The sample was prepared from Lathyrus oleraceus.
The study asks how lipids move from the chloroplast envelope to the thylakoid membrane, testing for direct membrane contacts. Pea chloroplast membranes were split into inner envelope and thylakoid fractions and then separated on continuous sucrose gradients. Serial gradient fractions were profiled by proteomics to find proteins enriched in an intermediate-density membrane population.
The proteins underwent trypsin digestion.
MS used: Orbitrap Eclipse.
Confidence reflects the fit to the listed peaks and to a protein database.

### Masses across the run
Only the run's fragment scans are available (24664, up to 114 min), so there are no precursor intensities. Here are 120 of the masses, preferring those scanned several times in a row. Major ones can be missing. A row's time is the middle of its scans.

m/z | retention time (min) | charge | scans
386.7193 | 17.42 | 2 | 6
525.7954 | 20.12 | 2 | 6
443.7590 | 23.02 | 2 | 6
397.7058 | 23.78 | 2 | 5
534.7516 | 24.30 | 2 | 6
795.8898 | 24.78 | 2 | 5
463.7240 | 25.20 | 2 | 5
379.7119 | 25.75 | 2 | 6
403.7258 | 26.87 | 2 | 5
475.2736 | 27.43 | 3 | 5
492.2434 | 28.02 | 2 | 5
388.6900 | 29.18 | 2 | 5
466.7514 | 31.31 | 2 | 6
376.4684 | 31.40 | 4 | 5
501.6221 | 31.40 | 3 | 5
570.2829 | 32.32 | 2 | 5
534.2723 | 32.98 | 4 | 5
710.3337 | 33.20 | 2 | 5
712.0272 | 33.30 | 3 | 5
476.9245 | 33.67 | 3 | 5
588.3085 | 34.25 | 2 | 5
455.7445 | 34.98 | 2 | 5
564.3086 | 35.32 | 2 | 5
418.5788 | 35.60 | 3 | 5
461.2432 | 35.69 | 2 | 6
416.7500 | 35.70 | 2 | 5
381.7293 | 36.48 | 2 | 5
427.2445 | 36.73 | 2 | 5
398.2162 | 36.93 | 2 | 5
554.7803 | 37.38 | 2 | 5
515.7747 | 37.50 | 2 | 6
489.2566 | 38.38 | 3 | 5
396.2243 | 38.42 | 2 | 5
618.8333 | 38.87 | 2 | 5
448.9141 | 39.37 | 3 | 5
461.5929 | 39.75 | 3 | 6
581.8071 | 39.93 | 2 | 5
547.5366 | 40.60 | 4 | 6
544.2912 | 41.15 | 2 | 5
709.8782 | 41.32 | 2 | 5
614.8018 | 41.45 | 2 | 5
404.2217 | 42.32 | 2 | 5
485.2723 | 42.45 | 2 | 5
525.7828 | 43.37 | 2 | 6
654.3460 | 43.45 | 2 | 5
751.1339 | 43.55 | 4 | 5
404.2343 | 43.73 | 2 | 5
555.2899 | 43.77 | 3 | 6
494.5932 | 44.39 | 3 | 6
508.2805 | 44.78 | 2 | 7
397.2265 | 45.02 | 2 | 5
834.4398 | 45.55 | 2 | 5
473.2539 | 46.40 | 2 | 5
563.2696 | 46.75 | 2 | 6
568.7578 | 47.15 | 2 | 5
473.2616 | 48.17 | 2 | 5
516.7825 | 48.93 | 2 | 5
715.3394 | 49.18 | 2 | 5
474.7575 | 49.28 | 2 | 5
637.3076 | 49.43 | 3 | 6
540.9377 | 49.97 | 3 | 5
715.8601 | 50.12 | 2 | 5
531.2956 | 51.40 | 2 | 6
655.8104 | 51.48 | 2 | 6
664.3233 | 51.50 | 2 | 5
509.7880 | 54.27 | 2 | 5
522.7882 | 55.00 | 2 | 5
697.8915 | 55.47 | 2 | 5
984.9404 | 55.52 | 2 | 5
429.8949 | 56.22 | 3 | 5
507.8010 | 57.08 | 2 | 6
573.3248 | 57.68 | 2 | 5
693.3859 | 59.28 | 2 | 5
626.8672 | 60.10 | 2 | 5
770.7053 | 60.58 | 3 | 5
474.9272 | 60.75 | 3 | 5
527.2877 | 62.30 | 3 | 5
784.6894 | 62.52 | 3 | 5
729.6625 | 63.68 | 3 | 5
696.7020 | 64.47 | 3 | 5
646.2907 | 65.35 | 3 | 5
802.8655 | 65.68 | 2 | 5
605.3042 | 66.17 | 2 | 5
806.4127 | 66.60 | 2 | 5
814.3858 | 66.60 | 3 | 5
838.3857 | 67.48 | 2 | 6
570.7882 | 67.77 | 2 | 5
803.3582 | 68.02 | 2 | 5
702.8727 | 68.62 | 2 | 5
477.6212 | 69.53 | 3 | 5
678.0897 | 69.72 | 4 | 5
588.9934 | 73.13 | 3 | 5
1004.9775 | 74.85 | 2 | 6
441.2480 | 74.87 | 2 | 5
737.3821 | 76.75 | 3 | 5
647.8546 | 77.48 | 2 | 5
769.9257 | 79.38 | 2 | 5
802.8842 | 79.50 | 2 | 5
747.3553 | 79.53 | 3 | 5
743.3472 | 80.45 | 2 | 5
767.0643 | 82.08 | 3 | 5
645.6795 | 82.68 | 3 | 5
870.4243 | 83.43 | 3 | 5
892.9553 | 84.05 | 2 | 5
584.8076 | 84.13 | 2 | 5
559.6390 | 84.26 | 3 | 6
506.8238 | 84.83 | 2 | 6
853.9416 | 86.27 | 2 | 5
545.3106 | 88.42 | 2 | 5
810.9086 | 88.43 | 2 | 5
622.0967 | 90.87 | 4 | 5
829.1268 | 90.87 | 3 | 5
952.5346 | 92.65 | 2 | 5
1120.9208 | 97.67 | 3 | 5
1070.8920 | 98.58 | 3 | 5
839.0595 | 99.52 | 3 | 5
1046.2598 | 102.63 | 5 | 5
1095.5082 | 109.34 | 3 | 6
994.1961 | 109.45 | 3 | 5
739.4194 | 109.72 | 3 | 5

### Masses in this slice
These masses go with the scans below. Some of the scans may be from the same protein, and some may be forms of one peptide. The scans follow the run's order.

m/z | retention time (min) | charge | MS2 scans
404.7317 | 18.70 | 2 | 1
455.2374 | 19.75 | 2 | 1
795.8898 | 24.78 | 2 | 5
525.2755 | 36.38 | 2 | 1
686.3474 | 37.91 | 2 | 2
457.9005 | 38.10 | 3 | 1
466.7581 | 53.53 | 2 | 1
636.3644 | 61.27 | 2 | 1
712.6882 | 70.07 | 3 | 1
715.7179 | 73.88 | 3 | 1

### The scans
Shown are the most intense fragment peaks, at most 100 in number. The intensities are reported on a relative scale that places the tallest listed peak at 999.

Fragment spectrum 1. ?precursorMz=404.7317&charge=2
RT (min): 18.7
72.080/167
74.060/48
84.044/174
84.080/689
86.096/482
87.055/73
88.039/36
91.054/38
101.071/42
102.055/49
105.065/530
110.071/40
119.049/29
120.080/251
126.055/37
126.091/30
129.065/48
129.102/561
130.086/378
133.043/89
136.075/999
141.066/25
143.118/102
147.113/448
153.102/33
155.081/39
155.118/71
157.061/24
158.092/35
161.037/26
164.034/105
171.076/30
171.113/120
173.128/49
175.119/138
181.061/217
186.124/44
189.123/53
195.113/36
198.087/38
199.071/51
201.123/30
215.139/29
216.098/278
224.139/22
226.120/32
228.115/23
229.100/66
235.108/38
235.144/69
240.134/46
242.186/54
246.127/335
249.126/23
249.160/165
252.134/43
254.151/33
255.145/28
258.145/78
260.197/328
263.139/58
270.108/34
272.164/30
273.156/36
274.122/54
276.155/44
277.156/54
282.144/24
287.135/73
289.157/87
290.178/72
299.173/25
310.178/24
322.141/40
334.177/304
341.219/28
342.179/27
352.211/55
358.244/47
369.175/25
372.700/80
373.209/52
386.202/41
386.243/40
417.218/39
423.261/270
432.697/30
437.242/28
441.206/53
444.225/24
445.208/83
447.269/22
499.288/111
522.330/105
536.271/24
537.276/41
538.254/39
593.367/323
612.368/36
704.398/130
Matched peaks: y1 at 147.113, y2 at 260.197, y3 at 423.261, y4 at 522.330, y5 at 593.367, b2 at 216.098, b3 at 287.135, b4 at 386.202, y1-H2O at 129.102, y1-NH3 at 130.086, y2-H2O at 242.186, y6-NH3 at 704.398, b2-H2O at 198.087, b2-NH3 at 199.071, b3-NH3 at 270.108, b4-NH3 at 369.175, internal-QAV at 299.173, internal-AVY at 334.177, immonium V at 72.080, immonium Q-NH3 at 84.044, immonium K-NH3 at 84.080, immonium L/I at 86.096, immonium Q at 101.071, immonium Y at 136.075
Call: SQAVYLK
Estimated probability: 98%
Source protein: Protein EXECUTER 1, chloroplastic (KIW84_072602, A0A9D4VMR1)

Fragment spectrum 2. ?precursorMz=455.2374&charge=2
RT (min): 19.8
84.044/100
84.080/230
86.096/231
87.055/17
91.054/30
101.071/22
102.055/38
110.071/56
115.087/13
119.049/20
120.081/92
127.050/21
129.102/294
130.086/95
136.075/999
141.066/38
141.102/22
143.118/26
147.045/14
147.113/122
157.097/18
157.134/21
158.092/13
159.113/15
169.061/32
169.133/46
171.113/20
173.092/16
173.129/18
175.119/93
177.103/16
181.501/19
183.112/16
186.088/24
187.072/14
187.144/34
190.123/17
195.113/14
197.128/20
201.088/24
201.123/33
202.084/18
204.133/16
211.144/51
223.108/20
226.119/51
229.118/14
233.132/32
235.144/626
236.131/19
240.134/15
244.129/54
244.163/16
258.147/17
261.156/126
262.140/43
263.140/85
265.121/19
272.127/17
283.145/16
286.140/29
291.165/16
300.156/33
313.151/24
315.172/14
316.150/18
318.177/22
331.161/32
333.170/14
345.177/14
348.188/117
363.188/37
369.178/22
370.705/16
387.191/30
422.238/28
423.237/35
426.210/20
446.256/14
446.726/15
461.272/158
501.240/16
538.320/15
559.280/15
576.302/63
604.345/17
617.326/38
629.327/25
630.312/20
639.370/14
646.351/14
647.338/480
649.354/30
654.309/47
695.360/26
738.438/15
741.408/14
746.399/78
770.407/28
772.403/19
Matched peaks: y1 at 147.113, y2 at 261.156, y3 at 348.188, y4 at 461.272, y5 at 576.302, y6 at 647.338, y7 at 746.399, b2 at 263.140, y1-H2O at 129.102, y1-NH3 at 130.086, y2-NH3 at 244.129, y3-NH3 at 331.161, y5-NH3 at 559.280, y6-H2O at 629.327, y6-NH3 at 630.312, a2 at 235.144, parent-NH3^2+ at 446.726, internal-VA-CO at 143.118, internal-VA at 171.113, internal-LS-CO at 173.129, internal-LS-H2O at 183.112, internal-AD at 187.072, internal-LS at 201.123, internal-SN at 202.084, internal-DL at 229.118, internal-VAD at 286.140, internal-ADL at 300.156, internal-DLS at 316.150, internal-ADLS at 387.191, immonium K-NH3 at 84.080, immonium L/I at 86.096, immonium N at 87.055, immonium Y at 136.075
Call: YVADLSNK
Estimated probability: 99%
Source protein: Probable 6-phosphogluconolactonase (KIW84_052301, A0A9D4WRB9)

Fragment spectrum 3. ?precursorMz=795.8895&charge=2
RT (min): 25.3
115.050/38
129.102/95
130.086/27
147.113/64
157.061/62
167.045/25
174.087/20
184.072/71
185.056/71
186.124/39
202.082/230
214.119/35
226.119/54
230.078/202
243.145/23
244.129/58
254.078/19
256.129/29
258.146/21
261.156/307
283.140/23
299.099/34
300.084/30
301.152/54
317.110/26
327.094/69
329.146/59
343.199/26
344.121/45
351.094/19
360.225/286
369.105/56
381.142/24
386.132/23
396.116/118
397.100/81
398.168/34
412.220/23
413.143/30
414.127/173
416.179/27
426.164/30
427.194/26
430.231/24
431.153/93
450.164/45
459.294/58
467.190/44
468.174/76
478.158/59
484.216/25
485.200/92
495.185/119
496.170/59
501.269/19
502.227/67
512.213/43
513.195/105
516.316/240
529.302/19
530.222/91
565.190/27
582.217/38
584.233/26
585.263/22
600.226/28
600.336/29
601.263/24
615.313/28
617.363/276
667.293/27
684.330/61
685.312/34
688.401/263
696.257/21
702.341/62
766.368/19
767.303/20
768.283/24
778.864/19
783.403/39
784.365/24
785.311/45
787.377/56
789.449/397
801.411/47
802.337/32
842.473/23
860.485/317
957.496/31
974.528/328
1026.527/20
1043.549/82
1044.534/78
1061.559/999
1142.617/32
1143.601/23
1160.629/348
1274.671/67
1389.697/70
Matched peaks: -
Call: unidentified

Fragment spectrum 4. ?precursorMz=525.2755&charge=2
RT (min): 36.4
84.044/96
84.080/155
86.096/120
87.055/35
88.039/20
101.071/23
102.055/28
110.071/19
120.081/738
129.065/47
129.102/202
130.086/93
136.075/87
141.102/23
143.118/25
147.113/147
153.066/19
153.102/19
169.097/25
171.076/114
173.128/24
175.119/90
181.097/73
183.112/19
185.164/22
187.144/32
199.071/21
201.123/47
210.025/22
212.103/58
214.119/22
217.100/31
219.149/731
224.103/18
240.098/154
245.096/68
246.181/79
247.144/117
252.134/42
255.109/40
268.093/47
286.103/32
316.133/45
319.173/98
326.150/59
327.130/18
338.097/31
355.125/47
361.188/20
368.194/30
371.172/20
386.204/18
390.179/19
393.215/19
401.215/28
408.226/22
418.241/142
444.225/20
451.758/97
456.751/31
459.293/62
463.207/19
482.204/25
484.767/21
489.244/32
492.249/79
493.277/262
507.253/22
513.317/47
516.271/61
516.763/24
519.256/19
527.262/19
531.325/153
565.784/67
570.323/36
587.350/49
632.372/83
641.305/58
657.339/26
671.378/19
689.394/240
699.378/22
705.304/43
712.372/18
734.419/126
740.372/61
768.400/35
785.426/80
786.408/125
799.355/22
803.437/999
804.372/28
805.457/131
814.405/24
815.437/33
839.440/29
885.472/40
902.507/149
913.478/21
Matched peaks: y1 at 147.113, y2 at 246.181, y4 at 459.293, y5 at 587.350, y6 at 734.419, y7 at 805.457, y8 at 902.507, y8^2+ at 451.758, b2 at 245.096, b3 at 316.133, b6 at 705.304, b7 at 804.372, y1-H2O at 129.102, y1-NH3 at 130.086, y5-NH3 at 570.323, b2-CH4SO at 181.097, b3-CH4SO at 252.134, b5-CH4SO at 527.262, b6-CH4SO at 641.305, b7-CH4SO at 740.372, b8-CH4SO at 839.440, a2 at 217.100, parent-CH4SO^2+ at 493.277, parent-H2O^2+ at 516.271, parent-NH3^2+ at 516.763, internal-FQN at 390.179, internal-PAFQ at 444.225, internal-FQNV at 489.244, internal-PAFQNV at 657.339, immonium Q-NH3 at 84.044, immonium K-NH3 at 84.080, immonium N at 87.055, immonium Q at 101.071, immonium F at 120.081
Call: M[+15.9949]PAFQNVVK
Estimated probability: 99%
Source protein: Protein EXECUTER 1, chloroplastic (KIW84_072602, A0A9D4VMR1)
Apparently also in the isolation window: FVNGTIVGSR/2 at m/z 525.29, with y1 at 175.119, b2 at 247.144, y3 at 319.173, b3 at 361.188, y4 at 418.241, b5 at 519.256, y5 at 531.325, y6 at 632.372, y7 at 689.394, y8 at 803.437

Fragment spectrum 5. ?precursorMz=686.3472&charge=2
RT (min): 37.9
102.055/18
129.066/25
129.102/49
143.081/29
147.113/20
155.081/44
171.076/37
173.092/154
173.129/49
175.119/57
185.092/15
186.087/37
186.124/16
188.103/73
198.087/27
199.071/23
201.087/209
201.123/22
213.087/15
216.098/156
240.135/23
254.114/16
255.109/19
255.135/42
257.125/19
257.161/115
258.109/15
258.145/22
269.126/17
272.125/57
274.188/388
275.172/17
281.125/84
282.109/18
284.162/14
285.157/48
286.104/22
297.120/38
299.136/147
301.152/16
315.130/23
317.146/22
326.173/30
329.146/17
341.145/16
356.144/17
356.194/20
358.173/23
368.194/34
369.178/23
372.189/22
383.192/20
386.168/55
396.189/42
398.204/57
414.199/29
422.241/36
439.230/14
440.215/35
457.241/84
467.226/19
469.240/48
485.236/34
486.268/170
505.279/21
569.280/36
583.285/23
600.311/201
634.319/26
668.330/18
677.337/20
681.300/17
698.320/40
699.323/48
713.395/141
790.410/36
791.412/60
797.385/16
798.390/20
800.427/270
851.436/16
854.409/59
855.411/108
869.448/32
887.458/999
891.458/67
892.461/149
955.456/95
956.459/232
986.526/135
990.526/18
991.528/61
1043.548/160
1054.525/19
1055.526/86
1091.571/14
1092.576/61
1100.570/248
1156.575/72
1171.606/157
Matched peaks: y1 at 175.119, y2 at 274.188, y4 at 486.268, y5 at 600.311, y6 at 713.395, y7 at 800.427, y8 at 887.458, y9 at 986.526, y10 at 1043.548, y11 at 1100.570, y12 at 1171.606, b2 at 201.087, b3 at 272.125, b4 at 329.146, b5 at 386.168, b6 at 485.236, y2-NH3 at 257.161, y3-NH3 at 372.189, y4-NH3 at 469.240, y5-NH3 at 583.285, y8-H2O at 869.448, b3-H2O at 254.114, b6-H2O at 467.226, a2 at 173.092, a4 at 301.152, a5 at 358.173, a6 at 457.241, parent-H2O^2+ at 677.337, internal-AG at 129.066, internal-SI-CO at 173.129, internal-PD-CO at 185.092, internal-AGG at 186.087, internal-SI at 201.123, internal-PD at 213.087, internal-EAG at 258.109, internal-AGGV at 285.157, internal-EAGG at 315.130, internal-INPD at 440.215, immonium E at 102.055
Call: AEAGGVSSINPDVR
Estimated probability: 99%
Source protein: Iron-binding zinc finger CDGSH type domain-containing protein (KIW84_013139, A0A9D5BJR6)
Apparently also in the isolation window: NTTVTGVEM[+15.9949]FQK/2 at m/z 685.83, with y1 at 147.113, b2 at 216.098, y2 at 275.172, b3 at 317.146, y3 at 422.241, y5 at 698.320, y6 at 797.385, y7 at 854.409, y8 at 955.456, y9 at 1054.525

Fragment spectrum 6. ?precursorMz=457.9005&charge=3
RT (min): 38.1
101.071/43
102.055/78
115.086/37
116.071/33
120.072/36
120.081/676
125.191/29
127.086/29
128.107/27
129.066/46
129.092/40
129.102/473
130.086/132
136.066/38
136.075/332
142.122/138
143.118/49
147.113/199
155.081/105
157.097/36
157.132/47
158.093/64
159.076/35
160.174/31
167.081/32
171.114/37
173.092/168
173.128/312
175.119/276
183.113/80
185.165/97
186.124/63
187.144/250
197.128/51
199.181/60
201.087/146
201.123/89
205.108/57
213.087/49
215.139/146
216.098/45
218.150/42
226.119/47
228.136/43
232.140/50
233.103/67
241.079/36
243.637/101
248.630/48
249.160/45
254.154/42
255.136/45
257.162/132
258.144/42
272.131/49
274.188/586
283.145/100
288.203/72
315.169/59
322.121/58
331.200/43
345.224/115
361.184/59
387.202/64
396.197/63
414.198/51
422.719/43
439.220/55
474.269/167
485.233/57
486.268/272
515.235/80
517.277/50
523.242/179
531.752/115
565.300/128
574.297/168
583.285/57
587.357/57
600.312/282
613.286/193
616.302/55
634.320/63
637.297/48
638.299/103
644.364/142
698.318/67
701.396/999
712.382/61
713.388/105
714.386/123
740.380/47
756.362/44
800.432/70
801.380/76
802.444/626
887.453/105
The same neutral mass as scan 5, at another charge and at about the same time. The peaks in common include that scan's b6, y1, y2, y4, y5, y6, y7 and y8.
Matched peaks: y1 at 175.119, y2 at 274.188, y4 at 486.268, y4^2+ at 243.637, y5 at 600.312, y6 at 713.388, y7 at 800.432, y8 at 887.453, b2 at 201.087, b6 at 485.233, y1-NH3 at 158.093, y2-NH3 at 257.162, y5-NH3 at 583.285, a2 at 173.092, internal-SIN at 315.169, immonium E at 102.055
Call: AEAGGVSSINPDVR
Estimated probability: 99%
Source protein: Iron-binding zinc finger CDGSH type domain-containing protein (KIW84_013139, A0A9D5BJR6)

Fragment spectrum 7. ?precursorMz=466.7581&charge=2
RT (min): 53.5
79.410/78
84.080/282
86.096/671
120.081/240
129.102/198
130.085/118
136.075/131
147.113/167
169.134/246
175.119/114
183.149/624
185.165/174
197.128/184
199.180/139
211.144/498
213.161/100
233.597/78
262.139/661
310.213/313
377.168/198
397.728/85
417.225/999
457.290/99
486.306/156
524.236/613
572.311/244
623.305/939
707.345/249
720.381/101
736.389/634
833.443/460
Matched peaks: y1 at 147.113, y2 at 262.139, y3 at 377.168, y4 at 524.236, y5 at 623.305, y6 at 736.389, y7 at 833.443, y7^2+ at 417.225, b2 at 197.128, b3 at 310.213, y1-H2O at 129.102, y1-NH3 at 130.085, a2 at 169.134, internal-PL-CO at 183.149, internal-LV-CO at 185.165, internal-PL at 211.144, internal-LV at 213.161, internal-PLVFD at 572.311, immonium K-NH3 at 84.080, immonium L/I at 86.096, immonium F at 120.081
Call: VPLVFDDK
Estimated probability: 99%
Source protein: Dual specificity protein phosphatase 4 (KIW84_064721, A0A9D5ABG6)

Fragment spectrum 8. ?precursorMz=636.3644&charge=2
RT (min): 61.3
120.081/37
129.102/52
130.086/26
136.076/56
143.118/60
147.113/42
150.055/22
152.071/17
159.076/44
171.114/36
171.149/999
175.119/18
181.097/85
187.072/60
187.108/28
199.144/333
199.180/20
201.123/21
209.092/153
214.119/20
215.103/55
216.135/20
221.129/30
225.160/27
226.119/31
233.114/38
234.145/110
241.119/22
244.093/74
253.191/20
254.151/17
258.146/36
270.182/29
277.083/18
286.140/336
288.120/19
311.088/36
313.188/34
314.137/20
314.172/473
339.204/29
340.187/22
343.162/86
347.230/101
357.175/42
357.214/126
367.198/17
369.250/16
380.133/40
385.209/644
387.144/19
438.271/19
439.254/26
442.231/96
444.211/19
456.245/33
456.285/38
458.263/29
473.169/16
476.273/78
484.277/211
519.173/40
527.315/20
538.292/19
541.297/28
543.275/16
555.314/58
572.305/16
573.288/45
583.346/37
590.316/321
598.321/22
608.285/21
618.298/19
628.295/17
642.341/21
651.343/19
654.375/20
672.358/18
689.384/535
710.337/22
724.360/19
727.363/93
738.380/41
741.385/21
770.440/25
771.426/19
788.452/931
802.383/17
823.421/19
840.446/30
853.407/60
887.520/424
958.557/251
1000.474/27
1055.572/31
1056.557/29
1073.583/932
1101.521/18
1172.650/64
Matched peaks: y1 at 147.113, y2 at 234.145, y3 at 347.230, y4 at 476.273, y5 at 590.316, y6 at 689.384, y7 at 788.452, y8 at 887.520, y9 at 958.557, y10 at 1073.583, y11 at 1172.650, b2 at 199.144, b3 at 314.172, b4 at 385.209, b5 at 484.277, b6 at 583.346, y1-H2O at 129.102, y1-NH3 at 130.086, y2-H2O at 216.135, y4-H2O at 458.263, y5-H2O at 572.305, y5-NH3 at 573.288, y6-NH3 at 672.358, y7-H2O at 770.440, y7-NH3 at 771.426, y10-H2O at 1055.572, y10-NH3 at 1056.557, b4-H2O at 367.198, a2 at 171.149, a4 at 357.214, a5 at 456.285, internal-AV-CO at 143.118, internal-DA-CO at 159.076, internal-AV at 171.114, internal-DA at 187.072, internal-VD-CO at 187.108, internal-LS at 201.123, internal-VN at 214.119, internal-VD at 215.103, internal-NE at 244.093, internal-AVV at 270.182, internal-VDA at 286.140, internal-VVN at 313.188, internal-VNE at 343.162, internal-NEL at 357.175, internal-AVVV at 369.250, internal-VVNE at 442.231, internal-NELS at 444.211, internal-VNEL at 456.245
Call: VVDAVVVNELSK
Estimated probability: 99%
Source protein: Iron-binding zinc finger CDGSH type domain-containing protein (KIW84_013139, A0A9D5BJR6)

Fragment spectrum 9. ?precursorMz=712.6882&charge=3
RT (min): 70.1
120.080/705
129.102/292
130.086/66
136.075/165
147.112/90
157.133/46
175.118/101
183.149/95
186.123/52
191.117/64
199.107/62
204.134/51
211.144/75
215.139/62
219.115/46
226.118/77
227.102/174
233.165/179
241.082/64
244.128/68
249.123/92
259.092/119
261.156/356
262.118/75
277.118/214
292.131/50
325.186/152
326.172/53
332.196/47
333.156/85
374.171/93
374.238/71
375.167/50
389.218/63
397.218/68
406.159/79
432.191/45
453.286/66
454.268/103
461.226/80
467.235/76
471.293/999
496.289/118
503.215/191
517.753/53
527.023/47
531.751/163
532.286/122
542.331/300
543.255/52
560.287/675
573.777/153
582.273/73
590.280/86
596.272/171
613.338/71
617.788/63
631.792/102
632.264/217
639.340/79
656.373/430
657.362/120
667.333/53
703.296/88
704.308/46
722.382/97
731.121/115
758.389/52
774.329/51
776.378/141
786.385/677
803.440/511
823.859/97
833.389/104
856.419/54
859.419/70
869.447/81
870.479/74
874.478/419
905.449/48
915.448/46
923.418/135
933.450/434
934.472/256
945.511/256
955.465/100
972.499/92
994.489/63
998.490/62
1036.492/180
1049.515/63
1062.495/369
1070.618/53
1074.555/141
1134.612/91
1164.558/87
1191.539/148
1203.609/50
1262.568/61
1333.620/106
Matched peaks: y1 at 147.112, y2 at 261.156, y3 at 374.238, y4 at 471.293, y5 at 542.331, y6 at 656.373, y7 at 803.440, y8 at 874.478, y9 at 945.511, y10 at 1074.555, y11 at 1203.609, b2 at 186.123, b4 at 461.226, b5 at 560.287, b7 at 786.385, b8 at 933.450, b8^2+ at 467.235, b9 at 1062.495, b9^2+ at 531.751, b10 at 1191.539, b10^2+ at 596.272, b11 at 1262.568, b11^2+ at 631.792, b12 at 1333.620, b15^2+ at 833.389, y1-H2O at 129.102, y1-NH3 at 130.086, y2-NH3 at 244.128, y4-H2O at 453.286, y4-NH3 at 454.268, y12-NH3^2+ at 667.333, b4-CH4SO at 397.218, b5-CH4SO at 496.289, b5-NH3 at 543.255, b7-CH4SO at 722.382, b8-CH4SO at 869.447, b8-H2O at 915.448, b9-CH4SO at 998.490, a7 at 758.389, internal-PL-CO at 183.149, internal-PE-CO at 199.107, internal-PL at 211.144, internal-PE at 227.102, internal-EE-H2O at 241.082, internal-EF-CO at 249.123, internal-EE at 259.092, internal-FN at 262.118, internal-EF at 277.118, internal-PLN at 325.186, internal-VPE at 326.172, internal-AFN at 333.156, internal-PEF at 374.171, internal-EFE at 406.159, internal-GQM[+15.9949]V at 432.191, internal-PEFE at 503.215, internal-PEFEEA at 703.296, immonium F at 120.080
Call: KGQM[+15.9949]VPEFEEAAFNAPLNK
Estimated probability: 99%
Source protein: Peptidyl-prolyl cis-trans isomerase (KIW84_020582, A0A9D4Y626)

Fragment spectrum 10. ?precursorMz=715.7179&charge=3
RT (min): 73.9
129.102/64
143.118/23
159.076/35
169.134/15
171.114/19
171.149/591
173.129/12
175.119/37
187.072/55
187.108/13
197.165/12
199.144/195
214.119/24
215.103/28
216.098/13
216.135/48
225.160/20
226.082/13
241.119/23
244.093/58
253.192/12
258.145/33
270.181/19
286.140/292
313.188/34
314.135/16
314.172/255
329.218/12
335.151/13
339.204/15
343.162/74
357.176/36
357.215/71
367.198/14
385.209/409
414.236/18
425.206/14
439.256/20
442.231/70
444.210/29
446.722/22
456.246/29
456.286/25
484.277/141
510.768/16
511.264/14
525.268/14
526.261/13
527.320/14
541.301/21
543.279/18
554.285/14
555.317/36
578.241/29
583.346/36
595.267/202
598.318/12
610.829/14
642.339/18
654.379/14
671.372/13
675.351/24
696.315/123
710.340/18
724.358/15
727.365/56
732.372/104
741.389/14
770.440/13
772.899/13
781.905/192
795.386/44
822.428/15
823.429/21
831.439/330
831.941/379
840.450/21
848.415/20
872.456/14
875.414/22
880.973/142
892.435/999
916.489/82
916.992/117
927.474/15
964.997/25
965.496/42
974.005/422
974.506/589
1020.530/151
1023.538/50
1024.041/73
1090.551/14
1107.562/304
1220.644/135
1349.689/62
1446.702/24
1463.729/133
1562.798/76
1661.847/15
Against scan 8, this peptide measures about 873.42 Da heavier. The peaks in common include scan 8's b2, b3, b4, b5 and b6. Shifted by that mass: scan 8's y1 to 1020.530 (y8 here), y2 to 1107.562 (y9 here), y3 to 1220.644 (y10 here), y4 to 1349.689 (y11 here), y5 to 1463.729 (y12 here).
Matched peaks: y1 at 175.119, y2 at 335.151, y4 at 595.267, y5 at 696.315, y6 at 795.386, y7 at 892.435, y7^2+ at 446.722, y8 at 1020.530, y8^2+ at 510.768, y9 at 1107.562, y9^2+ at 554.285, y10 at 1220.644, y10^2+ at 610.829, y11 at 1349.689, y11^2+ at 675.351, y12 at 1463.729, y12^2+ at 732.372, y13 at 1562.798, y13^2+ at 781.905, y14^2+ at 831.439, y15^2+ at 880.973, y16^2+ at 916.489, y17^2+ at 974.005, y18^2+ at 1023.538, b2 at 199.144, b3 at 314.172, b4 at 385.209, b5 at 484.277, b6 at 583.346, y4-NH3 at 578.241, y7-NH3 at 875.414, y12-NH3 at 1446.702, y13-H2O^2+ at 772.899, y14-H2O^2+ at 822.428, y15-NH3^2+ at 872.456, y17-H2O^2+ at 964.997, y17-NH3^2+ at 965.496, b4-H2O at 367.198, a2 at 171.149, a4 at 357.215, a5 at 456.286, internal-AV-CO at 143.118, internal-DA-CO at 159.076, internal-AV at 171.114, internal-DA at 187.072, internal-VD-CO at 187.108, internal-VN at 214.119, internal-VD at 215.103, internal-NE-CO at 216.098, internal-SK at 216.135, internal-NE-H2O at 226.082, internal-NE at 244.093, internal-AVV at 270.181, internal-VDA at 286.140, internal-VVN at 313.188, internal-LSK at 329.218, internal-VNE at 343.162, internal-NEL at 357.176, internal-VVNE at 442.231, internal-NELS at 444.210, internal-VNEL at 456.246, y14^2+ isotope at 831.941, y16^2+ isotope at 916.992, y17^2+ isotope at 974.506, y18^2+ isotope at 1024.041
Call: VVDAVVVNELSKPVTPYC[+57.0215]R
Estimated probability: 99%
Source protein: Iron-binding zinc finger CDGSH type domain-containing protein (KIW84_013139, A0A9D5BJR6)

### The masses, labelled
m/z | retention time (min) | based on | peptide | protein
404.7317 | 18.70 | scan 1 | SQAVYLK | Protein EXECUTER 1, chloroplastic (A0A9D4VMR1)
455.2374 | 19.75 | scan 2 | YVADLSNK | Probable 6-phosphogluconolactonase (A0A9D4WRB9)
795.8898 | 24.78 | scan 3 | unlabelled | -
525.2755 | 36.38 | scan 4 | M[+15.9949]PAFQNVVK | Protein EXECUTER 1, chloroplastic (A0A9D4VMR1)
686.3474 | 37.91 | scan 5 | AEAGGVSSINPDVR | Iron-binding zinc finger CDGSH type domain-containing protein (A0A9D5BJR6)
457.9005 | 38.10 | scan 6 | AEAGGVSSINPDVR | Iron-binding zinc finger CDGSH type domain-containing protein (A0A9D5BJR6)
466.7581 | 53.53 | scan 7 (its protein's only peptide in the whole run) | VPLVFDDK | Dual specificity protein phosphatase 4 (A0A9D5ABG6) (rests on one peptide)
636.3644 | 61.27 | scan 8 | VVDAVVVNELSK | Iron-binding zinc finger CDGSH type domain-containing protein (A0A9D5BJR6)
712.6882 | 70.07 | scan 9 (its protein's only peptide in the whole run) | KGQM[+15.9949]VPEFEEAAFNAPLNK | Peptidyl-prolyl cis-trans isomerase (A0A9D4Y626) (rests on one peptide)
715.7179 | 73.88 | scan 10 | VVDAVVVNELSKPVTPYC[+57.0215]R | Iron-binding zinc finger CDGSH type domain-containing protein (A0A9D5BJR6)

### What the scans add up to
- Scans 1 and 4: 2 peptides of Protein EXECUTER 1, chloroplastic (KIW84_072602, A0A9D4VMR1). These scans cover residues 250-256 and 301-309 of its 705 residues.
- Scans 5, 6, 8 and 10: 3 peptides of Iron-binding zinc finger CDGSH type domain-containing protein (KIW84_013139, A0A9D5BJR6). These scans cover residues 48-61 and 67-85 of its 117 residues.